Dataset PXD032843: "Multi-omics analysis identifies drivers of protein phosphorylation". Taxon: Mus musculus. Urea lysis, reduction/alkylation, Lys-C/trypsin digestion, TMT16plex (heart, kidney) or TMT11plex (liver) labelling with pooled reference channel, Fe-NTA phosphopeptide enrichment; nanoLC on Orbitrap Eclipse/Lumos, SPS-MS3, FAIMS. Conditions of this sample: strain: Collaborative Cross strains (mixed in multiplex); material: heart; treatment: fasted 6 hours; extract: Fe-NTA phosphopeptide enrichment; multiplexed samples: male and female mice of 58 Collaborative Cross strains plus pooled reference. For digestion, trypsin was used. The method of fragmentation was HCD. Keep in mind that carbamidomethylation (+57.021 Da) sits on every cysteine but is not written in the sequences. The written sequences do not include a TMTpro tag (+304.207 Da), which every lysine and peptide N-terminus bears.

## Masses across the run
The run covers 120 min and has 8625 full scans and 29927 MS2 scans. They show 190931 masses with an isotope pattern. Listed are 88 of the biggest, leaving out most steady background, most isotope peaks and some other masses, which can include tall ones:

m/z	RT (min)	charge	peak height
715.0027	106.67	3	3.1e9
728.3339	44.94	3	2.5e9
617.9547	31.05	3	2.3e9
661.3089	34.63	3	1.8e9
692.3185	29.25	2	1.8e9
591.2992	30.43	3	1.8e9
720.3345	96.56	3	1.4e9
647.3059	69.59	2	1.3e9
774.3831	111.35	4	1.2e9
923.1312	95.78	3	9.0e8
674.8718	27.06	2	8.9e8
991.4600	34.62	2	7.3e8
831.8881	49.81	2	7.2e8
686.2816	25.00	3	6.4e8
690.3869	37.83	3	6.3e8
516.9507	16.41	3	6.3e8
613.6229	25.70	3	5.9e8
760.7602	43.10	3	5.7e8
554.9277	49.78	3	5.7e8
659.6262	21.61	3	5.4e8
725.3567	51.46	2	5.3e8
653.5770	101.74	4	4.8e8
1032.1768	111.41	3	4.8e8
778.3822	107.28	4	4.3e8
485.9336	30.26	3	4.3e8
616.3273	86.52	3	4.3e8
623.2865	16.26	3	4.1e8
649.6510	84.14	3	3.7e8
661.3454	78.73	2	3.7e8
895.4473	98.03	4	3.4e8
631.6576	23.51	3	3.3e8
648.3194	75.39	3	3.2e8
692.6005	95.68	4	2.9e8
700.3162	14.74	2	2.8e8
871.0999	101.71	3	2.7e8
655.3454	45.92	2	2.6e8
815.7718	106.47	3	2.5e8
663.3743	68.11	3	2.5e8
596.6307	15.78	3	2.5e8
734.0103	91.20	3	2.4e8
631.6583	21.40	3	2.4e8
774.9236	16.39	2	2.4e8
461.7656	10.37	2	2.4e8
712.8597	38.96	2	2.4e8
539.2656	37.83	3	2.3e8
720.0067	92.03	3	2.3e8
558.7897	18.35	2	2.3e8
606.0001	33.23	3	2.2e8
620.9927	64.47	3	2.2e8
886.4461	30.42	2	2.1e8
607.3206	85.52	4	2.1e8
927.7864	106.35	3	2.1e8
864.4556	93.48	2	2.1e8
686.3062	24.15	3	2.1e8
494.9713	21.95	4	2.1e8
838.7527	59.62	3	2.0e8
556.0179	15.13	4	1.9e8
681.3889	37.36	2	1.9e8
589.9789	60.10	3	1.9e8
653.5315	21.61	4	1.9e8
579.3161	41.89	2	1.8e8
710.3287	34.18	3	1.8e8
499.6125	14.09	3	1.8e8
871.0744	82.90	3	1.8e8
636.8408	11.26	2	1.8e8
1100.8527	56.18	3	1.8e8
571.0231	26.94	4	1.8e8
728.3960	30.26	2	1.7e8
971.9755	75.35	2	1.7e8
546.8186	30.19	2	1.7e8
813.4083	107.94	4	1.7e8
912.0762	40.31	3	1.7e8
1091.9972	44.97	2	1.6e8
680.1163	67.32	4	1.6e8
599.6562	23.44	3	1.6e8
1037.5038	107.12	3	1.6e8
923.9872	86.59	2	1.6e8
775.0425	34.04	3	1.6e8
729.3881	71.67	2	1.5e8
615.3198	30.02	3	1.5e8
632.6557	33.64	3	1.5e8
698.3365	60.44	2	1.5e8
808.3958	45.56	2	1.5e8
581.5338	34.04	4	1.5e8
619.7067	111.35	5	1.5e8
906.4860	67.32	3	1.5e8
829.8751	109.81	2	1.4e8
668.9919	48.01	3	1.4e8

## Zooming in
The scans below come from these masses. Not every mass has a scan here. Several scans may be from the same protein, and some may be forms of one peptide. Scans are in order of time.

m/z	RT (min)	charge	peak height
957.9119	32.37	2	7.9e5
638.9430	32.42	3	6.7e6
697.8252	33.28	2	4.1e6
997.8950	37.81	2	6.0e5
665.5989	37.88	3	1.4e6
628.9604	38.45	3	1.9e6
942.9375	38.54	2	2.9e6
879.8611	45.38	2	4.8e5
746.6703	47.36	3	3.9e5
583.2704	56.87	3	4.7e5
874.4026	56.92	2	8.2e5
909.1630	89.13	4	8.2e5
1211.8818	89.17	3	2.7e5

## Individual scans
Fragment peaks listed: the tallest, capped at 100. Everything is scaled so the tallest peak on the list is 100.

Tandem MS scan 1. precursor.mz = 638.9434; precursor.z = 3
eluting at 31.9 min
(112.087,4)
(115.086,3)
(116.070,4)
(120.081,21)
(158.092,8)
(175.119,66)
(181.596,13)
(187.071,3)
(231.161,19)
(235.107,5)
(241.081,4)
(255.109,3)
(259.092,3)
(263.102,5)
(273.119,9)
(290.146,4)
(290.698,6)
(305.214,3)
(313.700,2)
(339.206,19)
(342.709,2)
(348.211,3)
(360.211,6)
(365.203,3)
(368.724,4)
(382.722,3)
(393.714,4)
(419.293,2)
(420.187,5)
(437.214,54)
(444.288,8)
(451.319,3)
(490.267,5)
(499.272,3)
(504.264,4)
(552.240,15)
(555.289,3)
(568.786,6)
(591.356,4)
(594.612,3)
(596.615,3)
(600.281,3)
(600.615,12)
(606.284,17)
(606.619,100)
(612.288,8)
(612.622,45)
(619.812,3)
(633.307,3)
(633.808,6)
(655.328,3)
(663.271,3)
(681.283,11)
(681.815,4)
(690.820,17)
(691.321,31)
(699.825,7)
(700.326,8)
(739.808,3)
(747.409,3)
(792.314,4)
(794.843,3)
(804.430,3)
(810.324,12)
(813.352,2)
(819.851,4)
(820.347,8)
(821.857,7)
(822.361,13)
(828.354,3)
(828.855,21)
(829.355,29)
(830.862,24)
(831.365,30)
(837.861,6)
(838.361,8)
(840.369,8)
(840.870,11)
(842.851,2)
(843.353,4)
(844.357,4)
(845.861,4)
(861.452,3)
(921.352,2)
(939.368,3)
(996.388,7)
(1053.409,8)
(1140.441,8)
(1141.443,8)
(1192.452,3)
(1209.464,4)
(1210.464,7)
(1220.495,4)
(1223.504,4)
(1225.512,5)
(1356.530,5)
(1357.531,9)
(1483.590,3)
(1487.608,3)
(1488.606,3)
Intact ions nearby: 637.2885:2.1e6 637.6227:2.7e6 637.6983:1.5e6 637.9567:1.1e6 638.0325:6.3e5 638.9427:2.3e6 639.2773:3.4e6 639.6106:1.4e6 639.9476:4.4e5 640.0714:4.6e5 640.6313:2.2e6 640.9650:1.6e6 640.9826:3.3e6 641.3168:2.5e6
Assignment: RFS(+79.97)SGGEEEDFDR
Confidence in the match: near certain, 98%
Source protein: Actin-binding LIM protein 3 (Ablim3, Q69ZX8)
Fragment ions: immonium R-NH3 112.09 | immonium F 120.08 | y1-NH3 158.09 | y1 175.12 | b1 2+ 231.16 | y2-NH3 273.12 | y2 290.15 | tag ion 305.21 | b3-H3PO4 2+ 339.21 | b4-H3PO4 2+ 382.72 | y3-NH3 420.19 | y3 437.21 | b7-H3PO4 2+ 504.26 | y4 552.24 | b8-H3PO4 2+ 568.79 | b2-NH3 591.36 | prec-H3PO4 3+ 606.28 | b9-H3PO4 2+ 633.31 | y5-H2O 663.27 | y5 681.28 | b10-H3PO4 2+ 690.82 | b10 2+ 739.81 | y6-H2O 792.31 | y6 810.32 | y7-H2O 921.35 | y7 939.37 | y8 996.39 | y9 1053.41 | y10 1140.44 | y10 isotope 1141.44 | y11-H3PO4 1209.46 | y12-H3PO4 1356.53

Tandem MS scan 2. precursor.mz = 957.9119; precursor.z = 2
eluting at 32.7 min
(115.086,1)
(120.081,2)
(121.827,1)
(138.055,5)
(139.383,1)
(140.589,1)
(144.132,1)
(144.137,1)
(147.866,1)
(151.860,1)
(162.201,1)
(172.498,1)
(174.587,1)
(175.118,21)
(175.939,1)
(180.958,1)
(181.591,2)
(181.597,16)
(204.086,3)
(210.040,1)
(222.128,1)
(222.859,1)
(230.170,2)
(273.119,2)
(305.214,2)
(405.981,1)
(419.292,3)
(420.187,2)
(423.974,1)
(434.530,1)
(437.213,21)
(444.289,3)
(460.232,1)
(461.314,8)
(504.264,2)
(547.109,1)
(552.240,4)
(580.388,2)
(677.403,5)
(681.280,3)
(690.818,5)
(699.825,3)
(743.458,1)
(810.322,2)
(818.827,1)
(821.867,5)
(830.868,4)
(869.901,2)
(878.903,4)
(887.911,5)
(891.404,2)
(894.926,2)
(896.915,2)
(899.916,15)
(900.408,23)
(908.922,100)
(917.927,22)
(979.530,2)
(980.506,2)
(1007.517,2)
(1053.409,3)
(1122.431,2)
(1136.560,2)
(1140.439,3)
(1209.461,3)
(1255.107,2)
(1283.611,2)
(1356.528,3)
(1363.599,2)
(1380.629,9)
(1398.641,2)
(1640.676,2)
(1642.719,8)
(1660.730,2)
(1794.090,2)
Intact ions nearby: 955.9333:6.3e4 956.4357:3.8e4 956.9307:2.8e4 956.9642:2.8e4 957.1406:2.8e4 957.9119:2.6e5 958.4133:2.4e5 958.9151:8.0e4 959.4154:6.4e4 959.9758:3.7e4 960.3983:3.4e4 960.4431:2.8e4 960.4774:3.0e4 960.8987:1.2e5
Same neutral mass as scan 1, in a different charge state. Recurring here: scan 1's y1, y3, y4, y5, y6, y9 and y10.
Assignment: RFS(+79.97)SGGEEEDFDR
Confidence in the match: very likely, 95%
Source protein: Actin-binding LIM protein 3 (Ablim3, Q69ZX8)
Fragment ions: immonium F 120.08 | y1 175.12 | y2-NH3 273.12 | tag ion 305.21 | y3-NH3 420.19 | y3 437.21 | b1 461.31 | b7-H3PO4 2+ 504.26 | y4 552.24 | a2 580.39 | b3-H3PO4 677.40 | y5 681.28 | b10-H3PO4 2+ 690.82 | y6 810.32 | b12-H3PO4 2+ 821.87 | prec-H3PO4 2+ 908.92 | b7-H3PO4 1007.52 | y9 1053.41 | y10-H2O 1122.43 | b8-H3PO4 1136.56 | y10 1140.44 | y11-H3PO4 1209.46 | y12-H3PO4 1356.53 | b10-H3PO4 1380.63 | b12-H3PO4 1642.72

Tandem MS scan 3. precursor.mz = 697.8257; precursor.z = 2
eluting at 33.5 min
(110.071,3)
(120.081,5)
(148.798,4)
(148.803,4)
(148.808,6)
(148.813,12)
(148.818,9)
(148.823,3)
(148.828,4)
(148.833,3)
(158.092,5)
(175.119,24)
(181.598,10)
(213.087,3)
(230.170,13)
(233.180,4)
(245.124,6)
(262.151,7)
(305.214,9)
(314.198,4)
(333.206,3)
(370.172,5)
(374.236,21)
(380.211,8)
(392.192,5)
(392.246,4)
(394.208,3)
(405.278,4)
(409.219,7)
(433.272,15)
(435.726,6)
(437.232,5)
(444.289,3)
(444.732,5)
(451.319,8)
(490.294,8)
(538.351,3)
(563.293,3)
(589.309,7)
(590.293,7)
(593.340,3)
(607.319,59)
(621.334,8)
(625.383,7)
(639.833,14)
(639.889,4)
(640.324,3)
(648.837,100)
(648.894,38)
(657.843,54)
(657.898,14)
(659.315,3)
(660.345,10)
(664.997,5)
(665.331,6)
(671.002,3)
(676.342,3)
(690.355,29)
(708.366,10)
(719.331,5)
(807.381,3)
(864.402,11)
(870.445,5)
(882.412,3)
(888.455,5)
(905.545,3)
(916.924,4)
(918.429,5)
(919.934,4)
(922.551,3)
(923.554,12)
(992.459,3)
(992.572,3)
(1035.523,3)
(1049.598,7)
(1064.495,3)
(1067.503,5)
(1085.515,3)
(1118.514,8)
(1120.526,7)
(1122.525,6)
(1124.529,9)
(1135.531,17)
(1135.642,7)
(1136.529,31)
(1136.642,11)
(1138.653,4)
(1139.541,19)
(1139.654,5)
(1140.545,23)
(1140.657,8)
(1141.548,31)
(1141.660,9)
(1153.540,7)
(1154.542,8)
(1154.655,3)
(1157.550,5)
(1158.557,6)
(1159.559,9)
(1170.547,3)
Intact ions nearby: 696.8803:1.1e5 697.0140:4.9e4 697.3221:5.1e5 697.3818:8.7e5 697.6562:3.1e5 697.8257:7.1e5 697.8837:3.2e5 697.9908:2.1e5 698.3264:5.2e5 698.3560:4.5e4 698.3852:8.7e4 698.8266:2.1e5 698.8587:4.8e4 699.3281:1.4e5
Assignment: QGMS(+79.97)PTFSR
Confidence in the match: near certain, 99%
Source protein: Actin-binding LIM protein 3 (Ablim3, Q69ZX8)
Fragment ions: immonium F 120.08 | y1-NH3 158.09 | y1 175.12 | y2-NH3 245.12 | y2 262.15 | tag ion 305.21 | y3-NH3 392.19 | a1 405.28 | y3 409.22 | b1 433.27 | b2 490.29 | y5-H2O 589.31 | y5-NH3 590.29 | a3 593.34 | y5 607.32 | b3 621.33 | prec-H3PO4 2+ 648.84 | y6-H3PO4 676.34 | b4-H3PO4 690.36 | y7-H3PO4 807.38 | y8-H3PO4 864.40 | b6-H3PO4 888.46 | b7-H3PO4 1035.52

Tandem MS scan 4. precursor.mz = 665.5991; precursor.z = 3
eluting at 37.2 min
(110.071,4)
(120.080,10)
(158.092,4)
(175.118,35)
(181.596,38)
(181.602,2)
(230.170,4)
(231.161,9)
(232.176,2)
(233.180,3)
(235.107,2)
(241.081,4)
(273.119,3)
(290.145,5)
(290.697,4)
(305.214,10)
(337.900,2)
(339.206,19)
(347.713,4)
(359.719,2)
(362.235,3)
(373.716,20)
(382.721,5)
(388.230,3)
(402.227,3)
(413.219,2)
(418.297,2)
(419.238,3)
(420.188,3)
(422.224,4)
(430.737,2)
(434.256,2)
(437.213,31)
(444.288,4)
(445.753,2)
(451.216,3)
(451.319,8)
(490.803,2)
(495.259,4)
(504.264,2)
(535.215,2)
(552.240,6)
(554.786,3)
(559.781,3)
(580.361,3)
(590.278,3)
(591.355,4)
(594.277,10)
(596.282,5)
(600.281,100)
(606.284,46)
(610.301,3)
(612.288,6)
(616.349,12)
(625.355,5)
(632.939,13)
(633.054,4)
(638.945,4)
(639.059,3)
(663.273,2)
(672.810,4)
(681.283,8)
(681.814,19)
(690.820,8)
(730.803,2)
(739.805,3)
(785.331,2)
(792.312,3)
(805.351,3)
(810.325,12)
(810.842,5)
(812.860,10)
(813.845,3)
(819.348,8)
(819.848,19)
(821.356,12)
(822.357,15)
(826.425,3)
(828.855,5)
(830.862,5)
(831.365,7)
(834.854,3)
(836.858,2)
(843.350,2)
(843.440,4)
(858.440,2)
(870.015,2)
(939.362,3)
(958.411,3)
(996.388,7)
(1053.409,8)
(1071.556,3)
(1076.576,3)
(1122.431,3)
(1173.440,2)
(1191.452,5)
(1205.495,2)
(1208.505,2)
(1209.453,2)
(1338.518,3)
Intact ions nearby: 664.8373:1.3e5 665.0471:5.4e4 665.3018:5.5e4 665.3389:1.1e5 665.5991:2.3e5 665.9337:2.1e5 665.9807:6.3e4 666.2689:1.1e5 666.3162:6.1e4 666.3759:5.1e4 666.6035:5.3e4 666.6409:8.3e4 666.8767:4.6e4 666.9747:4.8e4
Relative to scan 2, the neutral mass is about 79.97 Da heavier. Recurring here: scan 2's y1, y3, y4, y5, y6 and y9.
Assignment: RFS(+79.97)S(+79.97)GGEEEDFDR
Confidence in the match: near certain, 99%
Source protein: Actin-binding LIM protein 3 (Ablim3, Q69ZX8)
Fragment ions: immonium F 120.08 | y1-NH3 158.09 | y1 175.12 | b1 2+ 231.16 | y2-NH3 273.12 | y2 290.15 | tag ion 305.21 | b3-H3PO4 2+ 339.21 | y3-NH3 420.19 | y3 437.21 | b5-H3PO4 2+ 451.22 | y4-NH3 535.22 | y4 552.24 | b2-NH3 591.36 | prec-H3PO4 3+ 632.94 | y5-H2O 663.27 | y5 681.28 | b10-H3PO4 2+ 730.80 | y6-H2O 792.31 | y6 810.33 | y7 939.36 | y8 996.39 | y9 1053.41 | y10-H3PO4 1122.43

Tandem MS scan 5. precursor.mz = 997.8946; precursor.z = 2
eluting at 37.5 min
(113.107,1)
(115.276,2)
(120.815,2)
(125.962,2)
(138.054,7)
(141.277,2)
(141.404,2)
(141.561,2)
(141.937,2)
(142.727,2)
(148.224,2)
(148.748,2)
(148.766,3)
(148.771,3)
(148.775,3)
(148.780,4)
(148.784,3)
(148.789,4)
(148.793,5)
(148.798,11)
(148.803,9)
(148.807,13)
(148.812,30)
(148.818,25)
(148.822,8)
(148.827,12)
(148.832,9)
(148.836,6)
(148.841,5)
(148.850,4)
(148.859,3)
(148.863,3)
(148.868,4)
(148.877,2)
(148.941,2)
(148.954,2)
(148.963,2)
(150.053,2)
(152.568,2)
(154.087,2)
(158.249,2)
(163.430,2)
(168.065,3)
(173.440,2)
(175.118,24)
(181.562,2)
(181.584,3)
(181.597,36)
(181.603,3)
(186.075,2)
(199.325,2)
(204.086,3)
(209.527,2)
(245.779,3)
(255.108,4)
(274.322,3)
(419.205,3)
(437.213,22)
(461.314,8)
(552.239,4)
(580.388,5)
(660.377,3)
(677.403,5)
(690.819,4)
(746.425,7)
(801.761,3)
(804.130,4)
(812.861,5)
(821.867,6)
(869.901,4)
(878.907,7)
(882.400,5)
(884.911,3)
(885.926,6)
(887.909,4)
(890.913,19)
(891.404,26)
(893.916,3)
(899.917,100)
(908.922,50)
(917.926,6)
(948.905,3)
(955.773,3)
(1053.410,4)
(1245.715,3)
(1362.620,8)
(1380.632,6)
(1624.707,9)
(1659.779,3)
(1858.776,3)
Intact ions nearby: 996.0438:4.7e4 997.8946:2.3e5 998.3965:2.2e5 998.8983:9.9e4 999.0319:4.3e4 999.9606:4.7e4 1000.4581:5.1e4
The same neutral mass as scan 4, at another charge and at about the same time. Recurring here: that scan's y1, y3, y4 and y9.
Assignment: RFS(+79.97)S(+79.97)GGEEEDFDR
Confidence in the match: very likely, 90%
Source protein: Actin-binding LIM protein 3 (Ablim3, Q69ZX8)
Fragment ions: y1 175.12 | y3-H2O 419.21 | y3 437.21 | b1 461.31 | y4 552.24 | a2 580.39 | b3-H3PO4 677.40 | prec-H3PO4 2+ 948.91 | y9 1053.41

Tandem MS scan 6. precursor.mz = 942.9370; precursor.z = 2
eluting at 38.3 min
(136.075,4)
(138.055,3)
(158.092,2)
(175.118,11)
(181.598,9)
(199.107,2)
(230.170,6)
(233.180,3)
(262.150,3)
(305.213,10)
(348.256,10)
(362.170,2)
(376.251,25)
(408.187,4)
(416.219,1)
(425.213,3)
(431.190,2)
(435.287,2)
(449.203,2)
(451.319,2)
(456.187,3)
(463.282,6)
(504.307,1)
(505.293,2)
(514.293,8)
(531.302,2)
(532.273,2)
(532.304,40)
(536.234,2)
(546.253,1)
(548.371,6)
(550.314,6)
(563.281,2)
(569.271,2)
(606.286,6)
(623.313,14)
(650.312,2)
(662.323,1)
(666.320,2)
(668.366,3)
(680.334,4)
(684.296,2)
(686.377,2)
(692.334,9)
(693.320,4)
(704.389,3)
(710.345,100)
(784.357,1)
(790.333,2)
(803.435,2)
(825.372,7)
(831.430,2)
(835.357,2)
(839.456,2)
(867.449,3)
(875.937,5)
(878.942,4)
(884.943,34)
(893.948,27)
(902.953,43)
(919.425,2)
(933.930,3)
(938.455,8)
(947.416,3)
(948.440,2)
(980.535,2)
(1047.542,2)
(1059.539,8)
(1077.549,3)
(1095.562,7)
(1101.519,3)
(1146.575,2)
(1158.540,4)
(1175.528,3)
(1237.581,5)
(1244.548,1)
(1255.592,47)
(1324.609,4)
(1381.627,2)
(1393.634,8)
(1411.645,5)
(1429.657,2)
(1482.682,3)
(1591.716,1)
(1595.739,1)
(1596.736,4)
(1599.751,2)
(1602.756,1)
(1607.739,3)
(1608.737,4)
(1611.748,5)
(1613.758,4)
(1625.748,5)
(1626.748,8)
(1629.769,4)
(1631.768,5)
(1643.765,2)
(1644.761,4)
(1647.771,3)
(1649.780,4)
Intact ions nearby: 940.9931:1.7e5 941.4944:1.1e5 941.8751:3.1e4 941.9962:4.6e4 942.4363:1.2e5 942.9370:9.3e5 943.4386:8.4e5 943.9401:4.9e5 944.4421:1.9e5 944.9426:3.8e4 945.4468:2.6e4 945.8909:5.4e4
Assignment: ASS(+79.97)PGYIDSPTYSR
Confidence in the match: near certain, 99%
Source protein: Actin-binding LIM protein 3 (Ablim3, Q69ZX8)
Fragment ions: immonium Y 136.08 | y1-NH3 158.09 | y1 175.12 | internal-PT 199.11 | y2 262.15 | tag ion 305.21 | a1 348.26 | internal-PTY 362.17 | b1 376.25 | y3-NH3 408.19 | y3 425.21 | a2 435.29 | internal-GYID 449.20 | b2 463.28 | b3-H3PO4 532.30 | internal-PGYID 546.25 | y5-NH3 606.29 | y5 623.31 | b5-H3PO4 686.38 | y6-H2O 692.33 | y6-NH3 693.32 | y6 710.35 | b5 784.36 | y7 825.37 | prec-H3PO4 2+ 893.95 | a6 919.43 | prec-H2O 2+ 933.93 | y8 938.46 | b6 947.42 | b8-H3PO4 1077.55 | y9 1101.52 | y10 1158.54 | b8 1175.53 | y11-H2O 1237.58 | b9-H2O 1244.55 | y11 1255.59 | y12-H3PO4 1324.61 | y13-H3PO4 1411.65

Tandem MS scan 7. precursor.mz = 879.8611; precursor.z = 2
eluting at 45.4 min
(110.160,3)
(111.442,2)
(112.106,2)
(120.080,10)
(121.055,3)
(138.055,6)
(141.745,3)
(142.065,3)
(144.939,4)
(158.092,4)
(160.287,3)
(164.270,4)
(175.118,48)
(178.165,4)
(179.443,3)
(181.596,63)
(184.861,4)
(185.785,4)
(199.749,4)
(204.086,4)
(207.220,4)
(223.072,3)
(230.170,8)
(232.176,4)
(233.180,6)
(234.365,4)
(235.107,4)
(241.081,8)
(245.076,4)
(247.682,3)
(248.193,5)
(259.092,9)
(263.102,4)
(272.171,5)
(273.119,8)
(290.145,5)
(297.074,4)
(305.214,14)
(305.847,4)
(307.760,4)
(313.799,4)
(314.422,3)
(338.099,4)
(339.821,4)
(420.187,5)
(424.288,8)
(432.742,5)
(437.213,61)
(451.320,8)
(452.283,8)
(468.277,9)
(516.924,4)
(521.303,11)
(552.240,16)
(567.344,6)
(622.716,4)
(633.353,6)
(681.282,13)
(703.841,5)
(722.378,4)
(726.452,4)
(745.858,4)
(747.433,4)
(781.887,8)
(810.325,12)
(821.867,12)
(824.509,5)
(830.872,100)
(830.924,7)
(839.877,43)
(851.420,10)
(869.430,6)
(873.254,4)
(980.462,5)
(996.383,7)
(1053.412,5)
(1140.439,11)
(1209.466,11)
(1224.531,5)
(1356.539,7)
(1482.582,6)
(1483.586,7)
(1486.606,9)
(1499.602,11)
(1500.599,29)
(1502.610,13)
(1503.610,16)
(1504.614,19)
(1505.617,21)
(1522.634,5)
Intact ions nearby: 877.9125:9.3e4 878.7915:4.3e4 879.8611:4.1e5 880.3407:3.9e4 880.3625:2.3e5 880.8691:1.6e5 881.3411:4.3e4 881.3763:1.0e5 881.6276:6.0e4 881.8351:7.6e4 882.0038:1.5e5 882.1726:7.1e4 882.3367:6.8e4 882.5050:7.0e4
Compared with scan 1, this peptide measures about 156.10 Da lighter. The peaks in common include that scan's y2, y3, y4, y5, y6, y8, y9 and y10.
Assignment: FS(+79.97)SGGEEEDFDR
Confidence in the match: near certain, 98%
Source protein: Actin-binding LIM protein 3 (Ablim3, Q69ZX8)
Fragment ions: immonium F 120.08 | y1-NH3 158.09 | y1 175.12 | internal-DF-CO 235.11 | internal-EE-H2O 241.08 | internal-ED 245.08 | internal-EE 259.09 | internal-DF 263.10 | y2-NH3 273.12 | y2 290.15 | tag ion 305.21 | y3-NH3 420.19 | a1 424.29 | y3 437.21 | b1 452.28 | b2-H3PO4 521.30 | y4 552.24 | y5 681.28 | b5-H3PO4 722.38 | y6 810.33 | prec-H3PO4 2+ 830.87 | b6-H3PO4 851.42 | b7-H3PO4 980.46 | y8 996.38 | y9 1053.41 | y10 1140.44 | y11-H3PO4 1209.47 | b9-H3PO4 1224.53

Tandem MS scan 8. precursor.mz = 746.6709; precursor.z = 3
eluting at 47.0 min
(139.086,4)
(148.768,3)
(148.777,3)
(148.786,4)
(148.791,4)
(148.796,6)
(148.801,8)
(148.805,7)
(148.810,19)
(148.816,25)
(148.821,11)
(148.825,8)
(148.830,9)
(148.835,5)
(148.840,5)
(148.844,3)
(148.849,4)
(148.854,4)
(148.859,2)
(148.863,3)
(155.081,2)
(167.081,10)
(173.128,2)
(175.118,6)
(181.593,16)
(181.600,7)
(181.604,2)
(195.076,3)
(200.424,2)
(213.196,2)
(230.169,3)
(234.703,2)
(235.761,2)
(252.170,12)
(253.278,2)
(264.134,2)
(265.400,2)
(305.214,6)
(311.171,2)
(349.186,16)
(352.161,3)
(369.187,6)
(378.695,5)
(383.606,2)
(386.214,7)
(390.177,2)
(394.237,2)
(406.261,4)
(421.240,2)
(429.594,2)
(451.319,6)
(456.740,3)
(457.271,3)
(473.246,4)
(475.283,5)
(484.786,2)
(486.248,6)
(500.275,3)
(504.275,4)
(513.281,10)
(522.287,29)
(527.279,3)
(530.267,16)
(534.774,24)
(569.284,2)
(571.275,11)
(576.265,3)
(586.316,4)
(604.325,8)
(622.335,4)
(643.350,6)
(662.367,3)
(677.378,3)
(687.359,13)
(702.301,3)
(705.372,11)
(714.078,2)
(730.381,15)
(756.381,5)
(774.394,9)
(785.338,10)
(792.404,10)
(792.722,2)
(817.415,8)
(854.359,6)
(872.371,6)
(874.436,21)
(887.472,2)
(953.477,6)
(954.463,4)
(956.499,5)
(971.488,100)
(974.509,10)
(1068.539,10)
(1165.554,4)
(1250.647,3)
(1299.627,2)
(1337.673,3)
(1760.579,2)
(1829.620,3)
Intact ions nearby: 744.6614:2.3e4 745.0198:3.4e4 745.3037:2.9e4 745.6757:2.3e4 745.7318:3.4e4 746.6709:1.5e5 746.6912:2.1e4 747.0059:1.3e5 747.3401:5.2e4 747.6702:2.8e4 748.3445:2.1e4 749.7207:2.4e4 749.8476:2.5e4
Assignment: TS(+79.97)ETSIS(+79.97)PPGSSIGSPNR
Confidence in the match: very likely, 95%
Source protein: Actin-binding LIM protein 3 (Ablim3, Q69ZX8)
Fragment ions: internal-PG 155.08 | y1 175.12 | tag ion 305.21 | y3-NH3 369.19 | y3 386.21 | b1 406.26 | y4 473.25 | b2-H3PO4 475.28 | y10 2+ 486.25 | y5 530.27 | y11 2+ 534.77 | y12-H3PO4 2+ 569.28 | b3-H3PO4 604.33 | y6 643.35 | b3 702.30 | b4-H3PO4 705.37 | y7 730.38 | b4-H2O 785.34 | b5-H3PO4 792.40 | y8 817.42 | b5-H2O 872.37 | y9 874.44 | y10-H2O 953.48 | y10-NH3 954.46 | y10 971.49 | y11 1068.54 | y13-H3PO4 1250.65 | y14-H3PO4 1337.67

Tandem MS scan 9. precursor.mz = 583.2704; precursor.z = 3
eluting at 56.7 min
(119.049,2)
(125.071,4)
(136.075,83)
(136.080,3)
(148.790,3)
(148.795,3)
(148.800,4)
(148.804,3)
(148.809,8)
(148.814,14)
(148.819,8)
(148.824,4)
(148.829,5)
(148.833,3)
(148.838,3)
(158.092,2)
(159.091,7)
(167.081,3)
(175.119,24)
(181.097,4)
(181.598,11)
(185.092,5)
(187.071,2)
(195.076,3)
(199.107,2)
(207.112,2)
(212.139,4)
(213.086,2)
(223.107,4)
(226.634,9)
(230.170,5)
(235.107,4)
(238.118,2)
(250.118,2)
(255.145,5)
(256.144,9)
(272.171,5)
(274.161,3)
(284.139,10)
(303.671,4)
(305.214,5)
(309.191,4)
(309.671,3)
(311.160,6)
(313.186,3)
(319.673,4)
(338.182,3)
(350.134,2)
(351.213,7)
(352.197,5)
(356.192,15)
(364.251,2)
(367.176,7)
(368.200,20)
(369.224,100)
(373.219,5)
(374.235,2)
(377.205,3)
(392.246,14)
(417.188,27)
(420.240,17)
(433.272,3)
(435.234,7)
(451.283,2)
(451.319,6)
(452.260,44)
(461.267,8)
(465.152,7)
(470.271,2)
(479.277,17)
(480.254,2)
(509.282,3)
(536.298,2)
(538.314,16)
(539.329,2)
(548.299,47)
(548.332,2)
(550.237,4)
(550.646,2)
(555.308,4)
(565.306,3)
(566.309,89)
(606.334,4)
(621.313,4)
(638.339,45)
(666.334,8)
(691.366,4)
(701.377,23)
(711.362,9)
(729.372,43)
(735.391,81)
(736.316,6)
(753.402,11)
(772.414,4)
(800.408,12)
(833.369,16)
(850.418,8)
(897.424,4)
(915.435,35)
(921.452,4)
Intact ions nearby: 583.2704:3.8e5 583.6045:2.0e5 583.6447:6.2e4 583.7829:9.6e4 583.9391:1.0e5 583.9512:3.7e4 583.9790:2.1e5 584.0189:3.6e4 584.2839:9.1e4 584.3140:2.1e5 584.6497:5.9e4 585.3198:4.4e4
Assignment: SSSYADPWT(+79.97)PPR
Confidence in the match: near certain, 99%
Source protein: Actin-binding LIM protein 3 (Ablim3, Q69ZX8)
Fragment ions: immonium Y 136.08 | y1-NH3 158.09 | immonium W 159.09 | y1 175.12 | internal-DP-CO 185.09 | internal-AD 187.07 | internal-YA-CO 207.11 | internal-DP 213.09 | y4-H3PO4 2+ 226.63 | internal-YA 235.11 | y2-NH3 255.15 | internal-PW-CO 256.14 | y2 272.17 | internal-PW 284.14 | tag ion 305.21 | y5-H3PO4 2+ 319.67 | internal-YAD 350.13 | y3-H2O 351.21 | y3-NH3 352.20 | a1 364.25 | y6-H3PO4 2+ 368.20 | y3 369.22 | b1 392.25 | y6 2+ 417.19 | a2 451.28 | y4-H3PO4 452.26 | b2-H2O 461.27 | internal-PWT(+79.97) 465.15 | b2 479.28 | a3 538.31 | b3-H2O 548.30 | y4 550.24 | b3 566.31 | y5-H3PO4 638.34 | a4 701.38 | b4-H2O 711.36 | b4 729.37 | y6-H3PO4 735.39 | y5 736.32 | a5 772.41 | b5 800.41 | y6 833.37 | y7-H3PO4 850.42 | b6-H2O 897.42 | b6 915.44 | y8-H3PO4 921.45

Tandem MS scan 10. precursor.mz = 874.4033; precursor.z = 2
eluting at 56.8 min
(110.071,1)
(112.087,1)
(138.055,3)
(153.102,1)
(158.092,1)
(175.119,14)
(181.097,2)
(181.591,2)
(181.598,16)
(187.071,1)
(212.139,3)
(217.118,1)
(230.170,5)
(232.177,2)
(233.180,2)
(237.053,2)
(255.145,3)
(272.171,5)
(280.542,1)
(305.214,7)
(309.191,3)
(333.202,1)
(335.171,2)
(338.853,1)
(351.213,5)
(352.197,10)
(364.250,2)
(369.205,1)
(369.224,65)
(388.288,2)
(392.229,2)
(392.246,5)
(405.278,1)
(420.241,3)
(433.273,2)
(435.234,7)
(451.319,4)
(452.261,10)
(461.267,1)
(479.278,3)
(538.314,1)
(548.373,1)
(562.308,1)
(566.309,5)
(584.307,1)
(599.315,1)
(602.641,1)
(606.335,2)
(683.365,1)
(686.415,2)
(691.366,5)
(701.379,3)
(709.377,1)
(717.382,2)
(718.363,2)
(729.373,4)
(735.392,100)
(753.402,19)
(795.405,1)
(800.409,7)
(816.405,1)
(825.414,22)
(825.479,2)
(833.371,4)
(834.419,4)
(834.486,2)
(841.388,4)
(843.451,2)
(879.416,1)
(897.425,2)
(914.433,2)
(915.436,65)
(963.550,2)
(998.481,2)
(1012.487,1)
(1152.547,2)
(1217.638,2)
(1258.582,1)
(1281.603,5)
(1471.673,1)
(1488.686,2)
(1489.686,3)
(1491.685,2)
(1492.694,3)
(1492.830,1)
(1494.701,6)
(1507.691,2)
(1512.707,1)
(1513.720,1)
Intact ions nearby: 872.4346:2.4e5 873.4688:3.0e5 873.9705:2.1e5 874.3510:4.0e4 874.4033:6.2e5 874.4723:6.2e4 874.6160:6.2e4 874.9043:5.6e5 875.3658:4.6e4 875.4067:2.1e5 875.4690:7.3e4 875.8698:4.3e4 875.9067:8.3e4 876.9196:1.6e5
The same neutral mass as scan 9, in a different charge state and at about the same time. The peaks in common include scan 9's b3, b4, b5, b6, y1, y2, y3 and y6.
Assignment: SSSYADPWT(+79.97)PPR
Confidence in the match: near certain, 99%
Source protein: Actin-binding LIM protein 3 (Ablim3, Q69ZX8)
Fragment ions: immonium R-NH3 112.09 | y1-NH3 158.09 | y1 175.12 | internal-AD 187.07 | y2-NH3 255.15 | y2 272.17 | tag ion 305.21 | y3-H2O 351.21 | y3-NH3 352.20 | a1 364.25 | y3 369.22 | b1 392.25 | y4-H3PO4 452.26 | b2-H2O 461.27 | b2 479.28 | a3 538.31 | b3 566.31 | a4 701.38 | b4 729.37 | y6-H3PO4 735.39 | b5 800.41 | prec-H3PO4 2+ 825.41 | y6 833.37 | b6-H2O 897.43 | b6 915.44 | b7 1012.49 | y11-H3PO4 1258.58 | b9-H3PO4 1281.60

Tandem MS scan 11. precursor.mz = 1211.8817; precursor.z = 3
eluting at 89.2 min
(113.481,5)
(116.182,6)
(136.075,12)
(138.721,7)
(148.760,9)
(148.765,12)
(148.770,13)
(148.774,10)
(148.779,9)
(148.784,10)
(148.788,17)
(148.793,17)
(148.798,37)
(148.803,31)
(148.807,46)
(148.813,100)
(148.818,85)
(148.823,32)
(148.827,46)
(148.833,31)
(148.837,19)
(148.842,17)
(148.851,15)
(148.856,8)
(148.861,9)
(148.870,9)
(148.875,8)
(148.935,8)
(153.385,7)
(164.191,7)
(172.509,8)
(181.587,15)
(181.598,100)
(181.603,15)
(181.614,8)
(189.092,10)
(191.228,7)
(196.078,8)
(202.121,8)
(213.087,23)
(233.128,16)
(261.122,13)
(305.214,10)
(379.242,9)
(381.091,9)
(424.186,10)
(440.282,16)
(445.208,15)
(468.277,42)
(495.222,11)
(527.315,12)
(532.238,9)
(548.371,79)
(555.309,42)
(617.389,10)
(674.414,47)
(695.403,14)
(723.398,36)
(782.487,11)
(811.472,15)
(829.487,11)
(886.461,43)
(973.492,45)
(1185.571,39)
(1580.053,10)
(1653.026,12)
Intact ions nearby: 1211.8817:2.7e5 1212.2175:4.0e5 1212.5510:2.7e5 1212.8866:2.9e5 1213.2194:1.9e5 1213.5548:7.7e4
Assignment: YSPAYSPDPYYASESEYWTYHGS(+79.97)PK
Confidence in the match: very likely, 90%
Source protein: Actin-binding LIM protein 3 (Ablim3, Q69ZX8)
Fragment ions: immonium Y 136.08 | tag ion 305.21 | internal-PYY 424.19 | a1 440.28 | b1 468.28 | internal-PYYA 495.22 | a2 527.32 | y2 548.37 | b2 555.31 | y3-H3PO4 617.39 | y4-H3PO4 674.41 | a4 695.40 | b4 723.40 | y5-H3PO4 811.47 | b5 886.46 | b6 973.49 | b8 1185.57

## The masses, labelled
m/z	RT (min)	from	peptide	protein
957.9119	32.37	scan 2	RFS(+79.97)SGGEEEDFDR	Ablim3
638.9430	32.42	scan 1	RFS(+79.97)SGGEEEDFDR	Ablim3
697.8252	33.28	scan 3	QGMS(+79.97)PTFSR	Ablim3
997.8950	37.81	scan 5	RFS(+79.97)S(+79.97)GGEEEDFDR	Ablim3
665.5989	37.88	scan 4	RFS(+79.97)S(+79.97)GGEEEDFDR	Ablim3
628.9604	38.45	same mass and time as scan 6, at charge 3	ASS(+79.97)PGYIDSPTYSR	Ablim3
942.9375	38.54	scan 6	ASS(+79.97)PGYIDSPTYSR	Ablim3
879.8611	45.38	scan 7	FS(+79.97)SGGEEEDFDR	Ablim3
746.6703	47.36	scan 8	TS(+79.97)ETSIS(+79.97)PPGSSIGSPNR	Ablim3
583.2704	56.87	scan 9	SSSYADPWT(+79.97)PPR	Ablim3
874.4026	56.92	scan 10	SSSYADPWT(+79.97)PPR	Ablim3
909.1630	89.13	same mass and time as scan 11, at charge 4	YSPAYSPDPYYASESEYWTYHGS(+79.97)PK	Ablim3
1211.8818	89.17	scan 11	YSPAYSPDPYYASESEYWTYHGS(+79.97)PK	Ablim3

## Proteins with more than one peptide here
- Scans 1, 2, 3, 4, 5, 6, 7, 8, 9, 10 and 11: 7 peptides of Actin-binding LIM protein 3 (Ablim3, Q69ZX8). These scans cover residues 276-293, 371-393, 470-494, 500-512 and 534-545 of its 682 residues.